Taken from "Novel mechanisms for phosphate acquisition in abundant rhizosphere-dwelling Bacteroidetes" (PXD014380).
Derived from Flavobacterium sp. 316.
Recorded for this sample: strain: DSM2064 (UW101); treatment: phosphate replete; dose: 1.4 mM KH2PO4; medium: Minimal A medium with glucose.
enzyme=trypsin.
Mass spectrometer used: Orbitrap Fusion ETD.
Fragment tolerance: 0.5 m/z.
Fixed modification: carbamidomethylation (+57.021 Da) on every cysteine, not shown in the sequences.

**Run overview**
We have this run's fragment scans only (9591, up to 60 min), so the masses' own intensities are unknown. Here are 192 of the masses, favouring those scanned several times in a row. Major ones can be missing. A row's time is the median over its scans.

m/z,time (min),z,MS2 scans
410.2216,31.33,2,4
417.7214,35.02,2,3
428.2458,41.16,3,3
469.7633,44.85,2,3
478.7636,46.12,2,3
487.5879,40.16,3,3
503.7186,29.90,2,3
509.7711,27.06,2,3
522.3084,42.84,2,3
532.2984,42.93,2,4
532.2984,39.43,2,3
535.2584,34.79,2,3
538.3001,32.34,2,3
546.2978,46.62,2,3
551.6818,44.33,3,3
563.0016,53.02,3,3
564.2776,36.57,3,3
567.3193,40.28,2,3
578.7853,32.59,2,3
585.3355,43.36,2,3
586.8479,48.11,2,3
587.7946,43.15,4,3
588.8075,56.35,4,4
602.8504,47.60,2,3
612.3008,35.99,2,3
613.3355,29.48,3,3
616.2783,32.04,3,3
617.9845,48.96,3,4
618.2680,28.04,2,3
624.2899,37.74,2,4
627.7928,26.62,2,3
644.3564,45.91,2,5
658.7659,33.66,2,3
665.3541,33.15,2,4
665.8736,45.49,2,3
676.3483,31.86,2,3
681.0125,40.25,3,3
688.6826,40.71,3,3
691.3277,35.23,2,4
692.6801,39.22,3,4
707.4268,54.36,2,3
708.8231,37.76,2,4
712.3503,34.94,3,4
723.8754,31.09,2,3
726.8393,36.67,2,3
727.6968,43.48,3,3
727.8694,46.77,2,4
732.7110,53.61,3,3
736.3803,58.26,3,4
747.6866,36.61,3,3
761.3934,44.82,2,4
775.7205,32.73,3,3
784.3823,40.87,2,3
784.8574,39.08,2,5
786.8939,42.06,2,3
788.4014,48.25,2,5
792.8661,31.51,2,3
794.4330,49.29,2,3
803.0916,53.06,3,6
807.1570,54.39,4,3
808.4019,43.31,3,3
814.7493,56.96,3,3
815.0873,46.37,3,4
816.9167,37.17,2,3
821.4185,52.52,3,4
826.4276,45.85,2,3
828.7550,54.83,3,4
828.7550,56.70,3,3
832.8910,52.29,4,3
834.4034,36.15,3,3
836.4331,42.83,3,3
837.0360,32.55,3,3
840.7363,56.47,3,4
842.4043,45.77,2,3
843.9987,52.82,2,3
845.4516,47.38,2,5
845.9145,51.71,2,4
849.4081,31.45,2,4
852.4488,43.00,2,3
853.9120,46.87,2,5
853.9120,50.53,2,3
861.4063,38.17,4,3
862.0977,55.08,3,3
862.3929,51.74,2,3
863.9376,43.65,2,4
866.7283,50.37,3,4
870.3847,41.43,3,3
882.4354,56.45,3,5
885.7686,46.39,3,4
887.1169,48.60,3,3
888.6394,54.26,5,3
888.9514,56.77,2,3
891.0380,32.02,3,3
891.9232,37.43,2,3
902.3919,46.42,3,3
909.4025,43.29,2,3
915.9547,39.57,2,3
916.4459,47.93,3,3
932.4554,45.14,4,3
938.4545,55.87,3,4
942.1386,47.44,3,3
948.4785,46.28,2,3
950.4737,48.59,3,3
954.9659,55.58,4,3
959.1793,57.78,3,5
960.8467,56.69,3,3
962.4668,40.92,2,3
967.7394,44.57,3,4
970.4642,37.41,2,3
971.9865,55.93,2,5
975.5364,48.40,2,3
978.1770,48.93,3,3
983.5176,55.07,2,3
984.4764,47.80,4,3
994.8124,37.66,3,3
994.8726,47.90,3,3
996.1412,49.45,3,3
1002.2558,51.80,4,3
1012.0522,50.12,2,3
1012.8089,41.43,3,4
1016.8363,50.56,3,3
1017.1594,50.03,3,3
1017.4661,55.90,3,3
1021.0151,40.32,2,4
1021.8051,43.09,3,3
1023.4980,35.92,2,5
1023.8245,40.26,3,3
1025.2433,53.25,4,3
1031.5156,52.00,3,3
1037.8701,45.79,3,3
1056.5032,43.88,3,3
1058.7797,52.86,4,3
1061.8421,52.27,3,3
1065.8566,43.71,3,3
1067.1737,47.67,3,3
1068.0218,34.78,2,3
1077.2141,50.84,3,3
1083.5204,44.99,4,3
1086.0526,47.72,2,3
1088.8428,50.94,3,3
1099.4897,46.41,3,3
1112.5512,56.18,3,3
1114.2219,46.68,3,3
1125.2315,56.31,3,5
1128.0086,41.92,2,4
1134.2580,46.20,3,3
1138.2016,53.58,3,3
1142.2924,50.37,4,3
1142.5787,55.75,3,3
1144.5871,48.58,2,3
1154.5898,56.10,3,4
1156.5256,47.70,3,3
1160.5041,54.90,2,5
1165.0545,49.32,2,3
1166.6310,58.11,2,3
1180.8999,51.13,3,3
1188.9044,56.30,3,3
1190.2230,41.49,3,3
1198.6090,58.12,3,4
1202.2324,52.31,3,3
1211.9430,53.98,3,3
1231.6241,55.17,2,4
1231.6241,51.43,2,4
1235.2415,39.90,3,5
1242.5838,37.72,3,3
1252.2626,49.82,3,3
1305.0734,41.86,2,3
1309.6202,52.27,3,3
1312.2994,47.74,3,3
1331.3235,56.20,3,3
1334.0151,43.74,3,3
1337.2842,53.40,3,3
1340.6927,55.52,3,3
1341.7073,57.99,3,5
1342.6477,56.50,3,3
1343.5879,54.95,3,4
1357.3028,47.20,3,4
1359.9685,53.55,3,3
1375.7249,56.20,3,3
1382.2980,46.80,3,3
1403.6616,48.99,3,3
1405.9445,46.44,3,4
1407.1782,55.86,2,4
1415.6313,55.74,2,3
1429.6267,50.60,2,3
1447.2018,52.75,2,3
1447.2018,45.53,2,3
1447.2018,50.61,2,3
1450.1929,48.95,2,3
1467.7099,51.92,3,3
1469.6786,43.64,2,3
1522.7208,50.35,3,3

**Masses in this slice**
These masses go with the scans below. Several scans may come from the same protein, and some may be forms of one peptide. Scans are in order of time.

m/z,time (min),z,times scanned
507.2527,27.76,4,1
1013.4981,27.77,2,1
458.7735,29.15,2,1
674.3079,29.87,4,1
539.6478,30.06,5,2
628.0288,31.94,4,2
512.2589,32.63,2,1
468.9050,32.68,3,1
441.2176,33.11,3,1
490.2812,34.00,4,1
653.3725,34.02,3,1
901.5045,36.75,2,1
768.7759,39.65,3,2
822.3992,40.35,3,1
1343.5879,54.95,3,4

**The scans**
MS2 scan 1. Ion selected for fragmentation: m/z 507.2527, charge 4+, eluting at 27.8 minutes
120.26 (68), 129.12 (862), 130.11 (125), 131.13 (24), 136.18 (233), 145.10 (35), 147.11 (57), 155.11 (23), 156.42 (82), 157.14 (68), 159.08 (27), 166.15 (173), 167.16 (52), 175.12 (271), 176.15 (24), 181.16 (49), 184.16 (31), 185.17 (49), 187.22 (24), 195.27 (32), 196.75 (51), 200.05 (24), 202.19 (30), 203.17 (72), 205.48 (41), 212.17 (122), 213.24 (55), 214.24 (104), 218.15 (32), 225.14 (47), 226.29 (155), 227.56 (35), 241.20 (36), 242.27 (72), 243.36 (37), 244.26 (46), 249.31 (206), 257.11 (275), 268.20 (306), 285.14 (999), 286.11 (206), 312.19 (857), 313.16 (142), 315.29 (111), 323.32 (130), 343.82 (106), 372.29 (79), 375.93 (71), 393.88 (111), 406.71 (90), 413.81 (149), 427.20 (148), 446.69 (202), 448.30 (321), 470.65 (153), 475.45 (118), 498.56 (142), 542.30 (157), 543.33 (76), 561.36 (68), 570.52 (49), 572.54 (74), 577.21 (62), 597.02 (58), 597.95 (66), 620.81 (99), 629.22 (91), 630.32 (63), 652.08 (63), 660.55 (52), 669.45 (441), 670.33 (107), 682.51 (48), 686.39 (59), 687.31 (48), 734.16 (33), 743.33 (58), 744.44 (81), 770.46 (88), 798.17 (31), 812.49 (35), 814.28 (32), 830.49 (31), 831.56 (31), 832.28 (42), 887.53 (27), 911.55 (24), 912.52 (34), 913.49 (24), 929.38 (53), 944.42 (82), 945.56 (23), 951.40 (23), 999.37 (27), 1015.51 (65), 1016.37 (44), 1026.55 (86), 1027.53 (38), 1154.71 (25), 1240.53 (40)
Hits: {"FHYLKPPKAGGSGGSDDHR": "very strong"}
Matched peaks: 136.18 -> Imm-Y | 175.12 -> y1 | 214.24 -> y3²⁺ | 257.11 -> a2 | 285.14 -> b2 | 312.19 -> y2 | 315.29 -> y5²⁺ | 343.82 -> y6²⁺ | 393.88 -> b6²⁺ | 427.20 -> y3 | 446.69 -> y14³⁺ | 448.30 -> b3 | 542.30 -> y4 | 570.52 -> b10²⁺ | 620.81 -> y13²⁺ | 629.22 -> y5 | 669.45 -> y14²⁺ | 686.39 -> y6 | 743.33 -> y7 | 830.49 -> y8 | 944.42 -> y10 | 945.56 -> y10 13C | 1015.51 -> y11 | 1016.37 -> y11 13C | 1240.53 -> y13

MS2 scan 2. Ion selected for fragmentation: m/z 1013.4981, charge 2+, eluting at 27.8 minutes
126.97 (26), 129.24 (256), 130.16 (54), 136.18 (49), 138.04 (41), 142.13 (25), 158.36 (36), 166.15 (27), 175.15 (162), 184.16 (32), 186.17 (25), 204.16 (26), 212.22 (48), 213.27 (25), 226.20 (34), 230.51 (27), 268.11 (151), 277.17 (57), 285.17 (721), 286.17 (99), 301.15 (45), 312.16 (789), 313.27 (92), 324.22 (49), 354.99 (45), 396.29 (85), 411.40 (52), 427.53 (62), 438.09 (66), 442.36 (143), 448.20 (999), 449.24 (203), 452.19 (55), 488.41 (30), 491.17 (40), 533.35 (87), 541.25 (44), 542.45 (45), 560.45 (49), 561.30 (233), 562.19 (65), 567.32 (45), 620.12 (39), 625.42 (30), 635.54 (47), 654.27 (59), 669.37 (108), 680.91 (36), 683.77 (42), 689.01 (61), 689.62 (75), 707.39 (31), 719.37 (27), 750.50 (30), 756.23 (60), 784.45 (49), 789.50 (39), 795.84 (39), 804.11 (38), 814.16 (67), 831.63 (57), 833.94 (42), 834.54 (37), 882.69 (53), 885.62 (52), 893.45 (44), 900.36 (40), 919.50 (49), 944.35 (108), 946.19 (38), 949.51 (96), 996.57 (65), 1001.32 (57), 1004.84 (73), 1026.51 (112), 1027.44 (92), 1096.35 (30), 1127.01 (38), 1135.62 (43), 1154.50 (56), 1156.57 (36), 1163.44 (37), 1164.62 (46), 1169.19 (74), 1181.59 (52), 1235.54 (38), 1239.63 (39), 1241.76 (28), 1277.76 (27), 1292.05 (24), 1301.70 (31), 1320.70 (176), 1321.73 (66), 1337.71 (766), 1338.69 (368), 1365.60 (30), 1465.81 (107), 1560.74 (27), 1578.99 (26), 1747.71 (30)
Same neutral mass as scan 1, in a different charge state and at about the same time. Shared peaks include that scan's b2, b3, y1, y2 and y10.
Hits: {"FHYLKPPKAGGSGGSDDHR": "very strong"}
Matched peaks: 136.18 -> Imm-Y | 175.15 -> y1 | 268.11 -> b2-NH3 | 285.17 -> b2 | 312.16 -> y2 | 448.20 -> b3 | 449.24 -> b3 13C | 533.35 -> a4 | 561.30 -> b4 | 562.19 -> b4 13C | 669.37 -> y14²⁺ or y6-NH3 | 944.35 -> y10 | 1320.70 -> y14-NH3 | 1321.73 -> y14-NH3 13C | 1337.71 -> y14 | 1338.69 -> y14 13C | 1465.81 -> y15 | 1560.74 -> y16-H2O

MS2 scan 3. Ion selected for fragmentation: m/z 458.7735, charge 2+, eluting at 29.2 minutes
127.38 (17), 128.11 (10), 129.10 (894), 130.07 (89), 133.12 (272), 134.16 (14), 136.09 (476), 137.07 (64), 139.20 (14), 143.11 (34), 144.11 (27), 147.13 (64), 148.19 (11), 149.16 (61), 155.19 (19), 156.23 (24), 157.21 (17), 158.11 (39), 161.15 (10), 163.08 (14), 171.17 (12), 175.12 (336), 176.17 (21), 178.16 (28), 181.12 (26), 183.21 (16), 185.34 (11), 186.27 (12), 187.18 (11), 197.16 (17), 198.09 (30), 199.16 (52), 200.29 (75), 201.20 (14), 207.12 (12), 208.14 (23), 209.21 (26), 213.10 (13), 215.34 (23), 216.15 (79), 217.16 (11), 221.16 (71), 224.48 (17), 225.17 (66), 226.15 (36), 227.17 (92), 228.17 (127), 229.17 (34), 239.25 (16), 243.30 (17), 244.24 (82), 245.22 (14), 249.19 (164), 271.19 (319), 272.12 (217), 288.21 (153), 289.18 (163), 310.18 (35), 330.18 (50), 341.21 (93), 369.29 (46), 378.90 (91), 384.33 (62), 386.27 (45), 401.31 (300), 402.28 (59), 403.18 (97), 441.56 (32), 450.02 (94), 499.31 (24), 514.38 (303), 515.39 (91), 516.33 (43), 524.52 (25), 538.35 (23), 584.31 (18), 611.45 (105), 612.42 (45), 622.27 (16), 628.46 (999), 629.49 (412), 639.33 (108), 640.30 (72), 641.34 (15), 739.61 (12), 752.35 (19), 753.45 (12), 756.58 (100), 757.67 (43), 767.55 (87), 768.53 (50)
Hits: {"CKNIIIR": "very strong"}
Matched peaks: 133.12 -> a1 | 158.11 -> y1-NH3 | 175.12 -> y1 | 271.19 -> b2-H2O or y2-NH3 | 288.21 -> y2 | 289.18 -> b2 | 378.90 -> y6²⁺ | 384.33 -> y3-NH3 | 386.27 -> b3-NH3 | 401.31 -> y3 | 402.28 -> y3 13C | 403.18 -> b3 | 450.02 -> p-H2O²⁺ | 499.31 -> b4-NH3 | 514.38 -> y4 | 515.39 -> y4 13C | 611.45 -> y5-NH3 or b5-H2O | 628.46 -> y5 | 629.49 -> y5 13C | 756.58 -> y6 | 757.67 -> y6 13C

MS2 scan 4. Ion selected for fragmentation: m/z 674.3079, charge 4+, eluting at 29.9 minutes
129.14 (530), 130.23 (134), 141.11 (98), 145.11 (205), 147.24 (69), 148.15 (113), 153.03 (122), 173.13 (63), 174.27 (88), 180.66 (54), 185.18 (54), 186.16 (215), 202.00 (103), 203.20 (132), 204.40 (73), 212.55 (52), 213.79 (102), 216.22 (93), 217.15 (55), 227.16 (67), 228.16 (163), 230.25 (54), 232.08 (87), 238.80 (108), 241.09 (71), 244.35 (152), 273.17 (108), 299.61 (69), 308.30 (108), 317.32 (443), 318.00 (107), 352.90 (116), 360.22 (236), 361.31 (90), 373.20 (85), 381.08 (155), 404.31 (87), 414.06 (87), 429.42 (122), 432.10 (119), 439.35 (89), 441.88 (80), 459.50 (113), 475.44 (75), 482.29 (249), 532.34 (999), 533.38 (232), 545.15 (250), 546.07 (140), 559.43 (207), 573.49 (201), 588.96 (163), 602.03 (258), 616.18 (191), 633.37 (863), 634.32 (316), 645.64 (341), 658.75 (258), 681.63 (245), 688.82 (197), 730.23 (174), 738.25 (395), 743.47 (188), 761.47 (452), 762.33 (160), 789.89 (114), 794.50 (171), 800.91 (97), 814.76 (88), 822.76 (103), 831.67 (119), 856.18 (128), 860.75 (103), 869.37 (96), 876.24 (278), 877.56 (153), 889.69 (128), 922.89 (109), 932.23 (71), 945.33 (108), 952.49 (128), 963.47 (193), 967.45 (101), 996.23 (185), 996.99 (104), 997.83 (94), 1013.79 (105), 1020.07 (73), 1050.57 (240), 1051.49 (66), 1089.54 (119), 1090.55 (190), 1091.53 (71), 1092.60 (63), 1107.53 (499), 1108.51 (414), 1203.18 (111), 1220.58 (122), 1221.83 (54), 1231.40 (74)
Hits: {"AGGSGGSDDHRYSNLIGSSDGATGDRGK": "very strong"}
Matched peaks: 129.14 -> b2 | 147.24 -> y1 | 180.66 -> y3²⁺ | 186.16 -> b3 | 273.17 -> b4 | 317.32 -> y6²⁺ | 352.90 -> y7²⁺ or b9²⁺ | 360.22 -> y3 | 475.44 -> y4 | 482.29 -> y10²⁺ | 532.34 -> y5 | 533.38 -> y5 13C | 633.37 -> y6 | 634.32 -> y6 13C | 645.64 -> b20³⁺ | 738.25 -> b15²⁺ | 761.47 -> y8 | 762.33 -> y8 13C | 794.50 -> b16²⁺ | 963.47 -> y10 | 967.45 -> b20²⁺ | 996.23 -> y19²⁺ or b21²⁺ | 1050.57 -> y11 | 1051.49 -> y11 13C | 1089.54 -> y12-H2O | 1090.55 -> y12-NH3 | 1091.53 -> y12-NH3 13C | 1107.53 -> y12 | 1108.51 -> y12 13C | 1220.58 -> y13

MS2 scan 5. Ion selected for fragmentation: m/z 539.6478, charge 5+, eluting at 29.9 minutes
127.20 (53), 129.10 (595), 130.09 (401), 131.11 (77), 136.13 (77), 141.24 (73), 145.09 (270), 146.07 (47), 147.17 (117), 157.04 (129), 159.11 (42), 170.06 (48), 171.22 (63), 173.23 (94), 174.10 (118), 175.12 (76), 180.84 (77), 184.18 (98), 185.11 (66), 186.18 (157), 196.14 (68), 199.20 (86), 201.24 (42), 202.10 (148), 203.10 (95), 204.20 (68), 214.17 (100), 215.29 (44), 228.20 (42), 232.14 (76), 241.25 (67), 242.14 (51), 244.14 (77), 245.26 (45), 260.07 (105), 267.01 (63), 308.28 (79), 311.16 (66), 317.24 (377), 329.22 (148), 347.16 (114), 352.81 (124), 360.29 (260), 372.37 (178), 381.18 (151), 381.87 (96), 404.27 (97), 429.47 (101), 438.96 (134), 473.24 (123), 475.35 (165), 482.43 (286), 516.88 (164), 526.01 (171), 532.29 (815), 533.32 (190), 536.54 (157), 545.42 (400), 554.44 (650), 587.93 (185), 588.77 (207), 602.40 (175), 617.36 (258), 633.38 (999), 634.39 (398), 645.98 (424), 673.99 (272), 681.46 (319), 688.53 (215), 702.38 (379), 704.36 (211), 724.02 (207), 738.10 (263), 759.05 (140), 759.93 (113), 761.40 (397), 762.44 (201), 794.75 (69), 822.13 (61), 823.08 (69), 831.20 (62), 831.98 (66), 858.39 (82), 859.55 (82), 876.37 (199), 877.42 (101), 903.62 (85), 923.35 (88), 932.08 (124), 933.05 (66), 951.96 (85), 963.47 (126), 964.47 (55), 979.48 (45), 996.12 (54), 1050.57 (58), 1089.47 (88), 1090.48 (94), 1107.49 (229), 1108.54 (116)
Same neutral mass as scan 4, in a different charge state and at about the same time. The peaks in common include that scan's y5, y6, y6²⁺, y8, y10, y10²⁺, y11 and y12.
Hits: {"AGGSGGSDDHRYSNLIGSSDGATGDRGK": "very strong"}
Matched peaks: 129.10 -> b2 | 136.13 -> Imm-Y | 147.17 -> y1 | 186.18 -> b3 or y2-H2O | 317.24 -> y6²⁺ | 352.81 -> y7²⁺ or b9²⁺ | 360.29 -> y3 | 381.18 -> y8²⁺ | 438.96 -> y9²⁺ | 475.35 -> y4 | 482.43 -> y10²⁺ | 532.29 -> y5 | 533.32 -> y5 13C | 554.44 -> y12²⁺ | 633.38 -> y6 | 634.39 -> y6 13C | 681.46 -> b14²⁺ | 704.36 -> y7 | 738.10 -> b15²⁺ | 761.40 -> y8 | 762.44 -> y8 13C | 823.08 -> b17²⁺ | 858.39 -> y9-H2O | 876.37 -> y9 | 877.42 -> y9 13C | 963.47 -> y10 | 964.47 -> y10 13C | 979.48 -> b11-H2O | 1050.57 -> y11 | 1089.47 -> y12-H2O | 1090.48 -> y12-NH3 | 1107.49 -> y12 | 1108.54 -> y12 13C

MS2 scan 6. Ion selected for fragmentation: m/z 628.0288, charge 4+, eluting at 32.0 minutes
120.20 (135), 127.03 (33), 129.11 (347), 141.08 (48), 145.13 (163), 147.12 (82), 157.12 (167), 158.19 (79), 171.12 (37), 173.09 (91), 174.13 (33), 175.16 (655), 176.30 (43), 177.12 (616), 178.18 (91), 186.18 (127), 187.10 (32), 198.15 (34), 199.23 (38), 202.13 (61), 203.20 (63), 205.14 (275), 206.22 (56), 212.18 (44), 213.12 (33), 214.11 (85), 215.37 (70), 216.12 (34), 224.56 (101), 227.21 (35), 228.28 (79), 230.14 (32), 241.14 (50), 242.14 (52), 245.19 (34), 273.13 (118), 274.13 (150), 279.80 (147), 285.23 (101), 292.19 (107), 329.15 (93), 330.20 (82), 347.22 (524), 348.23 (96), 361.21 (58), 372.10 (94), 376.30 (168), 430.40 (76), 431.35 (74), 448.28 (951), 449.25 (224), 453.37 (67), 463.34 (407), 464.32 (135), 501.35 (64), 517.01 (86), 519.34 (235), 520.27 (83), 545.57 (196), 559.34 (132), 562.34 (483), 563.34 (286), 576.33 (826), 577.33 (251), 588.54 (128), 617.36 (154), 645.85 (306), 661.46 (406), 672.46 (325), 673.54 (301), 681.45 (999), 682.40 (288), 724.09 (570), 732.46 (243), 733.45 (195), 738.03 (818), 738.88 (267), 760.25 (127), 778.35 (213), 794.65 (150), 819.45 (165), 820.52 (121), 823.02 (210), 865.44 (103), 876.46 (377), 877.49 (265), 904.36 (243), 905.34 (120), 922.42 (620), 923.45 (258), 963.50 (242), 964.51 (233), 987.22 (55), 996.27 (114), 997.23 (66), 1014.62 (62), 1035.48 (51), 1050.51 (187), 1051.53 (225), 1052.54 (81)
Against scan 4, the neutral mass is about 185.12 Da lighter. Recurring here: scan 4's b2, b3, b4 and b15²⁺. Shifted by that mass: that scan's y3 to 175.16 (y1 here), y5 to 347.22 (y3 here), y6 to 448.28 (y4 here), y8 to 576.33 (y6 here), y10 to 778.35 (y8 here).
Hits: {"AGGSGGSDDHRYSNLIGSSDGATGDR": "very strong"}
Matched peaks: 129.11 -> b2 | 157.12 -> y1-H2O | 175.16 -> y1 | 186.18 -> b3 | 245.19 -> a4 | 273.13 -> b4 | 347.22 -> y3 | 448.28 -> y4 | 449.25 -> y4 13C | 501.35 -> y5-H2O | 519.34 -> y5 | 520.27 -> y5 13C | 576.33 -> y6 | 577.33 -> y6 13C | 672.46 -> b14-H2O²⁺ | 681.45 -> b14²⁺ | 738.03 -> b15²⁺ | 778.35 -> y8 | 794.65 -> b16²⁺ or y24³⁺ | 823.02 -> b17²⁺ | 865.44 -> y9 | 922.42 -> y10 | 923.45 -> y10 13C | 996.27 -> b21²⁺ | 1035.48 -> y11

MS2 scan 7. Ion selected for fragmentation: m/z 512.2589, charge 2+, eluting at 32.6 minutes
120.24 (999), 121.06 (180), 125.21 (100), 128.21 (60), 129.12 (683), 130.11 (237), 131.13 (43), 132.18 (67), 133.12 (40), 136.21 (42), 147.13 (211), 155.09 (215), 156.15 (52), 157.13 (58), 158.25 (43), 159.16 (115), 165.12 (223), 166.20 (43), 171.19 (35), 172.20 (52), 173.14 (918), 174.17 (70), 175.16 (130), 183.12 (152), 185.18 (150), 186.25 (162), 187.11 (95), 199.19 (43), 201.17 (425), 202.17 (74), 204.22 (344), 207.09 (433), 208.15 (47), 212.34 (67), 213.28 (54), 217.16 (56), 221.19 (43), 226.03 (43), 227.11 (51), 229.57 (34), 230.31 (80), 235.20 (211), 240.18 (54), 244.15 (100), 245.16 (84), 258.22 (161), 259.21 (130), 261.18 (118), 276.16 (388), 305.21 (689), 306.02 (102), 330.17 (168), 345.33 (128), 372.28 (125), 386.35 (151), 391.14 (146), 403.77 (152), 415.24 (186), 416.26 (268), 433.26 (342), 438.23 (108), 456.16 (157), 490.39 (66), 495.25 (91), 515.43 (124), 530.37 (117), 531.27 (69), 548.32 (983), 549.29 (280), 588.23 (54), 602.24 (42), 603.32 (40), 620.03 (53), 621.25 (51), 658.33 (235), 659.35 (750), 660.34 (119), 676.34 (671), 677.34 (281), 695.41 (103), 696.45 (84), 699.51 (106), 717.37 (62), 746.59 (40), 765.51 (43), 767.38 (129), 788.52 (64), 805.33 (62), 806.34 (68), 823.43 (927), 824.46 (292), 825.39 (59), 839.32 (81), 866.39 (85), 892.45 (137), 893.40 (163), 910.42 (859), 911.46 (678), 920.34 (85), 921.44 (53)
Hits: {"LSFQDQTGK": "very strong"}
Matched peaks: 120.24 -> Imm-F | 129.12 -> y1-H2O | 147.13 -> y1 | 173.14 -> a2 | 183.12 -> b2-H2O | 186.25 -> y2-H2O | 201.17 -> b2 | 204.22 -> y2 | 217.16 -> y4²⁺ | 305.21 -> y3 | 330.17 -> b3-H2O | 415.24 -> y4-H2O | 416.26 -> y4-NH3 | 433.26 -> y4 | 548.32 -> y5 | 549.29 -> y5 13C | 658.33 -> y6-H2O | 676.34 -> y6 | 677.34 -> y6 13C | 805.33 -> y7-H2O | 806.34 -> y7-NH3 | 823.43 -> y7 | 824.46 -> y7 13C | 892.45 -> y8-H2O | 893.40 -> y8-NH3 | 910.42 -> y8

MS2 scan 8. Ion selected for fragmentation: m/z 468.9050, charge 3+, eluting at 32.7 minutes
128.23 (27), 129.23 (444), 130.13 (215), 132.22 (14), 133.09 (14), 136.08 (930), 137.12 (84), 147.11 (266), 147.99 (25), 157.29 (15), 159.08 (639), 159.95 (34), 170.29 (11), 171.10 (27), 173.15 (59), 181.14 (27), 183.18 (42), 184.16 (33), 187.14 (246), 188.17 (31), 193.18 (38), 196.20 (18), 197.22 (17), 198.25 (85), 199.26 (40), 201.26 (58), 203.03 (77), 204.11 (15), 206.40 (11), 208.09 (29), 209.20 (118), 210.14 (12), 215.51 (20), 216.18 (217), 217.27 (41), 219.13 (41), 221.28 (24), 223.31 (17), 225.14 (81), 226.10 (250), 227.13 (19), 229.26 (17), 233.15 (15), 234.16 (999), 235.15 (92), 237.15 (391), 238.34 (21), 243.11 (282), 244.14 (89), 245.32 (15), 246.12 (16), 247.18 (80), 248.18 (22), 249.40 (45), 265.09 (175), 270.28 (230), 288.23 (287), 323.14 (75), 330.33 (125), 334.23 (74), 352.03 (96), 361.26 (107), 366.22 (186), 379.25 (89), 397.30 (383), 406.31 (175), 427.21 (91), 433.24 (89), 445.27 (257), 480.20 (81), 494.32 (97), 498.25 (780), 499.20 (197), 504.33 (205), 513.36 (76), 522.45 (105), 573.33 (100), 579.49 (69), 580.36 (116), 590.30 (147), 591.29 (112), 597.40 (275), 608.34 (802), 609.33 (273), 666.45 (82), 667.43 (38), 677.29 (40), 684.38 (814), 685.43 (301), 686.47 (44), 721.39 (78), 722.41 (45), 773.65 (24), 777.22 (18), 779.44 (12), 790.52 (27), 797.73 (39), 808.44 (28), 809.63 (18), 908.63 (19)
Hits: {"NKSDYISVTYSK": "very strong"}
Matched peaks: 136.08 -> Imm-Y | 147.11 -> y1 | 216.18 -> y2-H2O | 225.14 -> b2-H2O | 226.10 -> b2-NH3 | 234.16 -> y2 | 243.11 -> b2 | 330.33 -> b3 | 361.26 -> b6²⁺ | 379.25 -> y3-H2O | 397.30 -> y3 | 427.21 -> b4-H2O | 445.27 -> b4 | 498.25 -> y4 | 499.20 -> y4 13C | 590.30 -> b5-H2O | 597.40 -> y5 | 608.34 -> b5 | 609.33 -> b5 13C | 684.38 -> y6 | 685.43 -> y6 13C | 721.39 -> b6 | 722.41 -> b6 13C | 808.44 -> b7 | 809.63 -> b7 13C

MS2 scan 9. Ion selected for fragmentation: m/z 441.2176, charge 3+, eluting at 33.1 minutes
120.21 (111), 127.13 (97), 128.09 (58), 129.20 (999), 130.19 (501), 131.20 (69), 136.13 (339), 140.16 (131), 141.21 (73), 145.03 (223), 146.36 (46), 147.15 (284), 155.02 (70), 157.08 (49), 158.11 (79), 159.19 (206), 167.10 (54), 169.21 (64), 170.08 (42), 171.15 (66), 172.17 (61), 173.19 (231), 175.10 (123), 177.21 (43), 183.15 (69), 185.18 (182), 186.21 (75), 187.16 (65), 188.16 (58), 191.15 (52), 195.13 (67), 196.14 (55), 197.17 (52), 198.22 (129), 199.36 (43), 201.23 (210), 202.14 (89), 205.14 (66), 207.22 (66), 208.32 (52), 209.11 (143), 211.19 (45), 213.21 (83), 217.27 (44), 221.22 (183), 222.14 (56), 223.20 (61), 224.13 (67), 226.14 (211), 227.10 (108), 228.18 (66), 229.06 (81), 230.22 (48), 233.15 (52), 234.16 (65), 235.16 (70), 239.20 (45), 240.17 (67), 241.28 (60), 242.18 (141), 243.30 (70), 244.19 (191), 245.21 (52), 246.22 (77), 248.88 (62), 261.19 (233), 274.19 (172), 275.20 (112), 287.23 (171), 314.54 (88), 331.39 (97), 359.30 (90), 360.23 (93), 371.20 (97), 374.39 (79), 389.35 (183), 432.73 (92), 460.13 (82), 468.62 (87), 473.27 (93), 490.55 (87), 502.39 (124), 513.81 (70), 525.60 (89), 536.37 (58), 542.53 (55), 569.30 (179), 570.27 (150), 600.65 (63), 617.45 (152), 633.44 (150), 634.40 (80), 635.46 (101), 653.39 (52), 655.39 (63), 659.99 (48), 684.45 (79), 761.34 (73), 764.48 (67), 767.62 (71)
Hits: {"DGVDGNFDIKNK": "very strong"}
Matched peaks: 120.21 -> Imm-F | 129.20 -> y1-H2O | 145.03 -> a2 | 147.15 -> y1 | 173.19 -> b2 | 244.19 -> a3 or y2-NH3 | 261.19 -> y2 | 389.35 -> y3 | 468.62 -> y8²⁺ | 502.39 -> y4 | 617.45 -> y5 | 764.48 -> y6

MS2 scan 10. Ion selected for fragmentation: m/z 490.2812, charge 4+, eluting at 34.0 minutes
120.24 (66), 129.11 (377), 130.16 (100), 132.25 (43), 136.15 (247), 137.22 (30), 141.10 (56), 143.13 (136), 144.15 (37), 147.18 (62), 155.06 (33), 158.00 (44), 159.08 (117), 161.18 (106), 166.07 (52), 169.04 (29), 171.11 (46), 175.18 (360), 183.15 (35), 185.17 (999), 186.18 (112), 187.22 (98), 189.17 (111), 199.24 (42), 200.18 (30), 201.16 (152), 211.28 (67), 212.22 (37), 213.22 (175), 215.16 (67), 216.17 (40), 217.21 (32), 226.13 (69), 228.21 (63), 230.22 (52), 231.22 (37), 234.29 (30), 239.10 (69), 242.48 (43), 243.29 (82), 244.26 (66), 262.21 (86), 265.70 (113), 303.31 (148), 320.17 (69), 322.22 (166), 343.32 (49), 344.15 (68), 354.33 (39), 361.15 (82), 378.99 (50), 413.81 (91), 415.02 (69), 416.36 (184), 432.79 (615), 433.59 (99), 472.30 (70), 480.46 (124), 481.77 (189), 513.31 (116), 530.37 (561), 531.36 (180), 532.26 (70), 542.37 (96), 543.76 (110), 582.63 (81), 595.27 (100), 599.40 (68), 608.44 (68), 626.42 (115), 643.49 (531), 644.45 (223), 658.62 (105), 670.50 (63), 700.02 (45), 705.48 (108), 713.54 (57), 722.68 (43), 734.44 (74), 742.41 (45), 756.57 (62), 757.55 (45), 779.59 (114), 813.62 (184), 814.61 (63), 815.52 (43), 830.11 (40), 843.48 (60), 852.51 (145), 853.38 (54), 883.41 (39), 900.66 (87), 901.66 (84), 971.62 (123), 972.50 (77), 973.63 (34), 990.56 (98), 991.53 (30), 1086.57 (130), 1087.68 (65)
Hits: {"LVSTNQTKDASGIINIKR": "very strong"}
Matched peaks: 175.18 -> y1 | 185.17 -> a2 | 213.22 -> b2 | 265.70 -> y4²⁺ | 303.31 -> y2 | 322.22 -> y5²⁺ or b6²⁺ | 416.36 -> y3 | 530.37 -> y4 | 531.36 -> y4 13C | 543.76 -> y10²⁺ | 626.42 -> b6-NH3 or y5-NH3 | 643.49 -> y5 | 644.45 -> y5 13C | 658.62 -> y12²⁺ or b13²⁺ | 756.57 -> y6 | 779.59 -> y14²⁺ | 813.62 -> y7 | 814.61 -> y7 13C | 830.11 -> y15²⁺ | 900.66 -> y8 | 971.62 -> y9 | 972.50 -> y9 13C | 1086.57 -> y10 | 1087.68 -> y10 13C

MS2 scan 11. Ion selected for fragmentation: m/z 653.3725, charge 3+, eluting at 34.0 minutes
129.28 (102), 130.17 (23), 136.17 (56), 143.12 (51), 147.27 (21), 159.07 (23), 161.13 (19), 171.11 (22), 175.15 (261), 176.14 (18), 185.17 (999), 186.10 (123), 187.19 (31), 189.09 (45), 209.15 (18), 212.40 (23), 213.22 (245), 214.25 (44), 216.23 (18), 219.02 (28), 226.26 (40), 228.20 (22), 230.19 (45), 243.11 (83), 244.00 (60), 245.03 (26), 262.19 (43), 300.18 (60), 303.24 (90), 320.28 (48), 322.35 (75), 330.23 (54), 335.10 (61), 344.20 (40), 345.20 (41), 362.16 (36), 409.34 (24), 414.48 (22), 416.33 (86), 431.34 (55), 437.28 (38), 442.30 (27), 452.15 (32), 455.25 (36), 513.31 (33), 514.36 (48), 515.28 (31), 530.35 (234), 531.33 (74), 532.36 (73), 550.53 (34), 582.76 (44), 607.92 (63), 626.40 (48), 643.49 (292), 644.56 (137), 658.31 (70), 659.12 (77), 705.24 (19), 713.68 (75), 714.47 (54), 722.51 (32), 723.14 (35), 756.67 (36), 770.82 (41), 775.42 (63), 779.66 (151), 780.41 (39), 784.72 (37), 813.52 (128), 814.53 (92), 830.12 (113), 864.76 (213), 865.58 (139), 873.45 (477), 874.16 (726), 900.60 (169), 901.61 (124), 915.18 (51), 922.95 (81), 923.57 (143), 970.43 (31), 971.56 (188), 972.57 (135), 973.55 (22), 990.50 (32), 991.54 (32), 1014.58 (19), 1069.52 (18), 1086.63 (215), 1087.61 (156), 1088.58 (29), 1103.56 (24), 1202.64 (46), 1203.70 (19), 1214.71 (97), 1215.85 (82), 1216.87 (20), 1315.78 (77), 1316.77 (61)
The same neutral mass as scan 10, at another charge and at about the same time. The peaks in common include that scan's y5, y6, y7, y8, y9, y10, y14²⁺ and y15²⁺.
Hits: {"LVSTNQTKDASGIINIKR": "very strong"}
Matched peaks: 175.15 -> y1 | 185.17 -> a2 | 213.22 -> b2 | 300.18 -> b3 | 303.24 -> y2 | 416.33 -> y3 | 513.31 -> y4-NH3 | 530.35 -> y4 | 531.33 -> y4 13C | 607.92 -> y11²⁺ | 643.49 -> y5 | 644.56 -> y5 13C | 722.51 -> y13²⁺ | 756.67 -> y6 | 779.66 -> y14²⁺ | 813.52 -> y7 | 830.12 -> y15²⁺ | 873.45 -> y16²⁺ | 900.60 -> y8 | 901.61 -> y8 13C | 922.95 -> y17²⁺ | 971.56 -> y9 | 972.57 -> y9 13C | 1086.63 -> y10 | 1087.61 -> y10 13C | 1202.64 -> b12 | 1203.70 -> b12 13C | 1214.71 -> y11 | 1215.85 -> y11 13C

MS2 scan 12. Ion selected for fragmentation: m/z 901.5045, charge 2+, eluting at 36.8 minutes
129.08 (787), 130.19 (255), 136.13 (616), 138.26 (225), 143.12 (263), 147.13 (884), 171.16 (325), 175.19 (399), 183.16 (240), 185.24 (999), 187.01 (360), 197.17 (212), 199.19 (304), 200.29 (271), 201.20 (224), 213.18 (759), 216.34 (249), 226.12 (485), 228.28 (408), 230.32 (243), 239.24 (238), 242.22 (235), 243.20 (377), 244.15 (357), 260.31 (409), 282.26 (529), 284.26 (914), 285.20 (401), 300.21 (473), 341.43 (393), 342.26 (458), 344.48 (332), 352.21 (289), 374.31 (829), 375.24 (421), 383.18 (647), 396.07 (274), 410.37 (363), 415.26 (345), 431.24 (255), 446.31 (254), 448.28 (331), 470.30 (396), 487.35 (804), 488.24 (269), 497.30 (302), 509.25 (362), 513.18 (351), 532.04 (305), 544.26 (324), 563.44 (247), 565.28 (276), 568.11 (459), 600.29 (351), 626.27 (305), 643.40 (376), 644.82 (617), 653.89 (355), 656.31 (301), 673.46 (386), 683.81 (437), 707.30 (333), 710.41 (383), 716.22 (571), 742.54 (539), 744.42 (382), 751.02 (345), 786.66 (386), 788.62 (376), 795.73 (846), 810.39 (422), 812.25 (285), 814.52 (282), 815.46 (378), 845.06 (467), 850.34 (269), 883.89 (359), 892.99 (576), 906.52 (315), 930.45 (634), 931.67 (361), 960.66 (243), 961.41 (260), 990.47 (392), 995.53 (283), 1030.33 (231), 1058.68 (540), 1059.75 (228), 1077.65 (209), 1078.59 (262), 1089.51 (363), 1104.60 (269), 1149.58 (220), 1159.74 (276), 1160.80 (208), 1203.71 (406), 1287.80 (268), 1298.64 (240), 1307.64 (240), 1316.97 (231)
Compared with scan 11, the neutral mass is about 156.10 Da lighter. Shared peaks include scan 11's b2 and b3. Moved by the same mass: that scan's y2 to 147.13 (y1 here), y3 to 260.31 (y2 here), y4 to 374.31 (y3 here), y5 to 487.35 (y4 here), y6 to 600.29 (y5 here).
Hits: {"LVSTNQTKDASGIINIK": "very strong"}
Matched peaks: 129.08 -> y1-H2O | 147.13 -> y1 | 185.24 -> a2 | 213.18 -> b2 | 242.22 -> y2-H2O | 260.31 -> y2 | 300.21 -> b3 | 374.31 -> y3 | 487.35 -> y4 | 488.24 -> y4 13C | 497.30 -> b5-H2O | 600.29 -> y5 | 643.40 -> b6 | 744.42 -> b7 or y7 | 815.46 -> y8 | 845.06 -> y16²⁺ | 930.45 -> y9 | 1058.68 -> y10 | 1059.75 -> y10 13C | 1159.74 -> y11 | 1160.80 -> y11 13C | 1287.80 -> y12 | 1298.64 -> b13-NH3

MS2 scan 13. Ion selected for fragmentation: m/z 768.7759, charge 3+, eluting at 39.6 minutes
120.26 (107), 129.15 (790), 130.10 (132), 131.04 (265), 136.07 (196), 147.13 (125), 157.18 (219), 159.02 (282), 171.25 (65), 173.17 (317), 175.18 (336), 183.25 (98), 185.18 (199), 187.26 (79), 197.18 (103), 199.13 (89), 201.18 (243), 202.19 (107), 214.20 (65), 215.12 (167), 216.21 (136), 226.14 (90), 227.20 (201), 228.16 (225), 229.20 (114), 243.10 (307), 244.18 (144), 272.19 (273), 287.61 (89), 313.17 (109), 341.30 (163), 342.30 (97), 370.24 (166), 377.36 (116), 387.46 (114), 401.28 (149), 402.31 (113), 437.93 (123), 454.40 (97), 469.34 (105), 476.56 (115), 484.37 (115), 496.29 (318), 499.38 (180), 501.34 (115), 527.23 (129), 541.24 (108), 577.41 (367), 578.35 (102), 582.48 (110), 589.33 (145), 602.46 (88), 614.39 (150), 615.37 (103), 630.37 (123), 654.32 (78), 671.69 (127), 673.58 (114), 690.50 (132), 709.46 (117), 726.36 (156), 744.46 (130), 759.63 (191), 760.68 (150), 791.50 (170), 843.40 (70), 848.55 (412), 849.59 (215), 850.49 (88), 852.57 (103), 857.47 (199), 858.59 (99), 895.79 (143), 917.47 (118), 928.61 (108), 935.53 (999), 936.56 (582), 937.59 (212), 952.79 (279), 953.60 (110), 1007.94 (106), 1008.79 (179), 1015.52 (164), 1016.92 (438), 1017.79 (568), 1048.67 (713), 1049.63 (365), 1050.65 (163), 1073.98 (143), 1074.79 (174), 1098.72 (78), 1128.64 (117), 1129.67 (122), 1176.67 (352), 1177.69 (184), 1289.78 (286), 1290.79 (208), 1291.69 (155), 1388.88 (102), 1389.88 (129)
Hits: {"SAIENTSVKVIKVSGTITVTTR": "very strong"}
Matched peaks: 131.04 -> a2 | 157.18 -> y1-H2O | 159.02 -> b2 | 175.18 -> y1 | 272.19 -> b3 | 377.36 -> y3 | 401.28 -> b4 | 577.41 -> y5 | 578.35 -> y5 13C | 690.50 -> y6 | 791.50 -> y7 | 848.55 -> y8 | 849.59 -> y8 13C | 895.79 -> y17²⁺ | 935.53 -> y9 | 936.56 -> y9 13C | 952.79 -> y18²⁺ | 1016.92 -> y19²⁺ | 1073.98 -> y20²⁺

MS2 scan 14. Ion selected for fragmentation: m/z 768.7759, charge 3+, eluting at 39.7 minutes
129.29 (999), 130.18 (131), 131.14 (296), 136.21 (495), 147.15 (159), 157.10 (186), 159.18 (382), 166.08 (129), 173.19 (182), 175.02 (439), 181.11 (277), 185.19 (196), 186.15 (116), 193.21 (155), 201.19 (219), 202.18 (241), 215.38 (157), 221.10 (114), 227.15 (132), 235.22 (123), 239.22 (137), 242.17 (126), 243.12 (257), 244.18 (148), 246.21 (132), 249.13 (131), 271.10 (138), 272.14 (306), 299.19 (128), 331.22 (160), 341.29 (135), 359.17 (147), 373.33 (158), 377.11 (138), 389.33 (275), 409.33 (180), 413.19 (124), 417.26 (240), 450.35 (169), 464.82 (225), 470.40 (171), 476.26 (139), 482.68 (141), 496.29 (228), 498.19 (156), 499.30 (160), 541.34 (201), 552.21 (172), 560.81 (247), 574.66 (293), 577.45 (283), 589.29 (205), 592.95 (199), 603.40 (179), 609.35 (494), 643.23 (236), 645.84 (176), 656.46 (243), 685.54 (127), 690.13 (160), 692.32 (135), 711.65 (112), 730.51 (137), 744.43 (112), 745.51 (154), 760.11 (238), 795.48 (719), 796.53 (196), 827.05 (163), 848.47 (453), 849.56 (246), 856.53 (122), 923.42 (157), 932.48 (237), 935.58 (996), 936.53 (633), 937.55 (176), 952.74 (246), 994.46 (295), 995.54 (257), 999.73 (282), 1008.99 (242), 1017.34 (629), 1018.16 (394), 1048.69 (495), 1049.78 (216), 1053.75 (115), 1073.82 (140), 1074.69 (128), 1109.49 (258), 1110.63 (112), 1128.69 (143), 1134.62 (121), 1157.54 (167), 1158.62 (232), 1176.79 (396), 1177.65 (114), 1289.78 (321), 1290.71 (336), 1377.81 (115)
Same precursor as scan 13 and at about the same time. Recurring here: that scan's y1, y3, y5, y8, y9, y18²⁺, y19²⁺ and y20²⁺.
Hits: {"SAIENTSVKVIKVSGTITVTTR": "very strong"}
Matched peaks: 131.14 -> a2 | 157.10 -> y1-H2O | 159.18 -> b2 | 175.02 -> y1 | 272.14 -> b3 | 377.11 -> y3 | 476.26 -> y4 | 498.19 -> b5-NH3 | 577.45 -> y5 | 685.54 -> b13²⁺ | 848.47 -> y8 | 849.56 -> y8 13C | 935.58 -> y9 | 936.53 -> y9 13C | 952.74 -> y18²⁺ | 1017.34 -> y19²⁺ | 1073.82 -> y20²⁺ | 1109.49 -> y21²⁺

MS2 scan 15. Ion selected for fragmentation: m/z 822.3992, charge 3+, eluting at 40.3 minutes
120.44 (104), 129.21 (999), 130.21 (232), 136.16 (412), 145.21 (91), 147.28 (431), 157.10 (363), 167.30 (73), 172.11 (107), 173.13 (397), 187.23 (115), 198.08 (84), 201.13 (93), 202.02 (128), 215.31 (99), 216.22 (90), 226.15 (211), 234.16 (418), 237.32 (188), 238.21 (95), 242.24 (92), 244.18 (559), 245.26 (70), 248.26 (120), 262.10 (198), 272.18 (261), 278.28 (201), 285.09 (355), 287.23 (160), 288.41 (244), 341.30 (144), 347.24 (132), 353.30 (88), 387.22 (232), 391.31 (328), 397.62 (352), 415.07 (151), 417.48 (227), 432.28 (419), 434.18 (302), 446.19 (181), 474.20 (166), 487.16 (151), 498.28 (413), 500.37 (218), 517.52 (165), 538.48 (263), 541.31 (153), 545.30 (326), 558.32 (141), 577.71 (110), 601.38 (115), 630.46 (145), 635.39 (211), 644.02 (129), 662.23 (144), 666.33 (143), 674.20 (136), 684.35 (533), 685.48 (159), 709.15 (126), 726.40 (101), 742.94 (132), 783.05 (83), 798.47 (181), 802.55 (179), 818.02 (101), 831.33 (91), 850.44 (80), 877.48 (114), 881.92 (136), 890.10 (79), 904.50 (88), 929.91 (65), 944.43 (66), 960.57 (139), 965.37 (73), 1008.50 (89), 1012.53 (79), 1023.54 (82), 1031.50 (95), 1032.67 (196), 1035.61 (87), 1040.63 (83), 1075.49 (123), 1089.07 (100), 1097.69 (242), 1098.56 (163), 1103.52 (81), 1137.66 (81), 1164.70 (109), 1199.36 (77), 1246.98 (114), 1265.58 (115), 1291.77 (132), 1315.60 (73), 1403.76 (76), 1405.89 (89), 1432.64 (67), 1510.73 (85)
Relative to scan 8, the neutral mass is about 1060.48 Da heavier. The peaks in common include that scan's y1, y2, y4 and y6.
Hits: {"DGVDGNFDIKNKSDYISVTYSK": "very strong"}
Matched peaks: 129.21 -> y1-H2O | 136.16 -> Imm-Y | 145.21 -> a2 | 147.28 -> y1 | 173.13 -> b2 | 234.16 -> y2 | 244.18 -> a3 | 272.18 -> b3 | 387.22 -> b4 | 498.28 -> y4 | 538.48 -> y9²⁺ | 558.32 -> b6 | 684.35 -> y6 | 685.48 -> y6 13C | 960.57 -> y8 | 1075.49 -> y9 | 1097.69 -> y19²⁺

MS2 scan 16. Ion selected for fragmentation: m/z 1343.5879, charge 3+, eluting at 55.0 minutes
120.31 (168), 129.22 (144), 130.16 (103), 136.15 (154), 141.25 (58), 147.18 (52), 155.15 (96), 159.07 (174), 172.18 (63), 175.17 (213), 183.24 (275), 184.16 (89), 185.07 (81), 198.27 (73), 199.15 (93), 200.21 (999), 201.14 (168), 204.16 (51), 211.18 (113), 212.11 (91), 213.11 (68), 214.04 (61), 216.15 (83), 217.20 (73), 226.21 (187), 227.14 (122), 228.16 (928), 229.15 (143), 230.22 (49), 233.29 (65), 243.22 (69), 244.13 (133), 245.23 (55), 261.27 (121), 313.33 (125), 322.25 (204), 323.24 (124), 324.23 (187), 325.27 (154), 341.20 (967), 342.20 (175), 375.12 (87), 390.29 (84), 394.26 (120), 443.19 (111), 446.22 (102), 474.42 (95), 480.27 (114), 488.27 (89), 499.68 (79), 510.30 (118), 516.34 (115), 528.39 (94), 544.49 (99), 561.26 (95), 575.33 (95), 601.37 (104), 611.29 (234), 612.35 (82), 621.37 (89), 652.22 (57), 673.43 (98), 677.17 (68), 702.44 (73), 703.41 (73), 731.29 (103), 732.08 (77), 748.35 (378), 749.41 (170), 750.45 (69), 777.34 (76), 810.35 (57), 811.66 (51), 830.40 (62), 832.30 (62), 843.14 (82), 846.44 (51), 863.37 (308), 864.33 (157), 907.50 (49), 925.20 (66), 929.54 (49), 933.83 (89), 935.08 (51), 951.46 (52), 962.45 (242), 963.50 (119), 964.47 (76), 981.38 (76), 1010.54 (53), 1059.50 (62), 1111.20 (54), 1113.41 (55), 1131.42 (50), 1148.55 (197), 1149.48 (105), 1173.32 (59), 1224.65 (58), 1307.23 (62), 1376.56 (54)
Hits: {"NLIFEGPGAYDTDGWDNAILDECTNVWVDHCEFR": "strong"}
Matched peaks: 136.15 -> Imm-Y | 159.07 -> Imm-W | 175.17 -> y1 | 200.21 -> a2 | 211.18 -> b2-NH3 | 226.21 -> y3²⁺ | 228.16 -> b2 | 313.33 -> a3 | 322.25 -> y2 | 324.23 -> b3-NH3 | 341.20 -> b3 | 488.27 -> b4 | 611.29 -> y4 | 612.35 -> y4 13C | 731.29 -> y5-NH3 | 748.35 -> y5 | 749.41 -> y5 13C | 810.35 -> b8-H2O | 846.44 -> y6-NH3 | 863.37 -> y6 | 864.33 -> y6 13C | 933.83 -> b17²⁺ or y14²⁺ | 962.45 -> y7 | 963.50 -> y7 13C | 1148.55 -> y8 | 1149.48 -> y8 13C

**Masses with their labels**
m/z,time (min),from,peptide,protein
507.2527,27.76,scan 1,FHYLKPPKAGGSGGSDDHR,Pectate lyase (A0ABY0LHB7)
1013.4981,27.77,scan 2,FHYLKPPKAGGSGGSDDHR,Pectate lyase (A0ABY0LHB7)
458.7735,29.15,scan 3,CKNIIIR,Pectate lyase (A0ABY0LHB7)
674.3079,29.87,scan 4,AGGSGGSDDHRYSNLIGSSDGATGDRGK,Pectate lyase (A0ABY0LHB7)
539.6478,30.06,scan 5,AGGSGGSDDHRYSNLIGSSDGATGDRGK,Pectate lyase (A0ABY0LHB7)
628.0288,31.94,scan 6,AGGSGGSDDHRYSNLIGSSDGATGDR,Pectate lyase (A0ABY0LHB7)
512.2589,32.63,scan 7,LSFQDQTGK,Pectate lyase (A0ABY0LHB7)
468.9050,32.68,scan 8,NKSDYISVTYSK,Pectate lyase (A0ABY0LHB7)
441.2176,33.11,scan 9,DGVDGNFDIKNK,Pectate lyase (A0ABY0LHB7)
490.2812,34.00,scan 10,LVSTNQTKDASGIINIKR,Pectate lyase (A0ABY0LHB7)
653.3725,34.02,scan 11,LVSTNQTKDASGIINIKR,Pectate lyase (A0ABY0LHB7)
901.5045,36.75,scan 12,LVSTNQTKDASGIINIK,Pectate lyase (A0ABY0LHB7)
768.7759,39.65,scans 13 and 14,SAIENTSVKVIKVSGTITVTTR,a variant or close relative of Pectate lyase (A0ABY0LHB7)
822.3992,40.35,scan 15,DGVDGNFDIKNKSDYISVTYSK,Pectate lyase (A0ABY0LHB7)
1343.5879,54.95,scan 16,NLIFEGPGAYDTDGWDNAILDECTNVWVDHCEFR,Pectate lyase (A0ABY0LHB7)

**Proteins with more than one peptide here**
- Scans 1, 2, 3, 4, 5, 6, 7, 8, 9, 10, 11, 12, 13, 14, 15 and 16: 12 peptides of Pectate lyase (SAMN02927916_1365, A0ABY0LHB7, Flavobacterium anhuiense) or of its close relatives.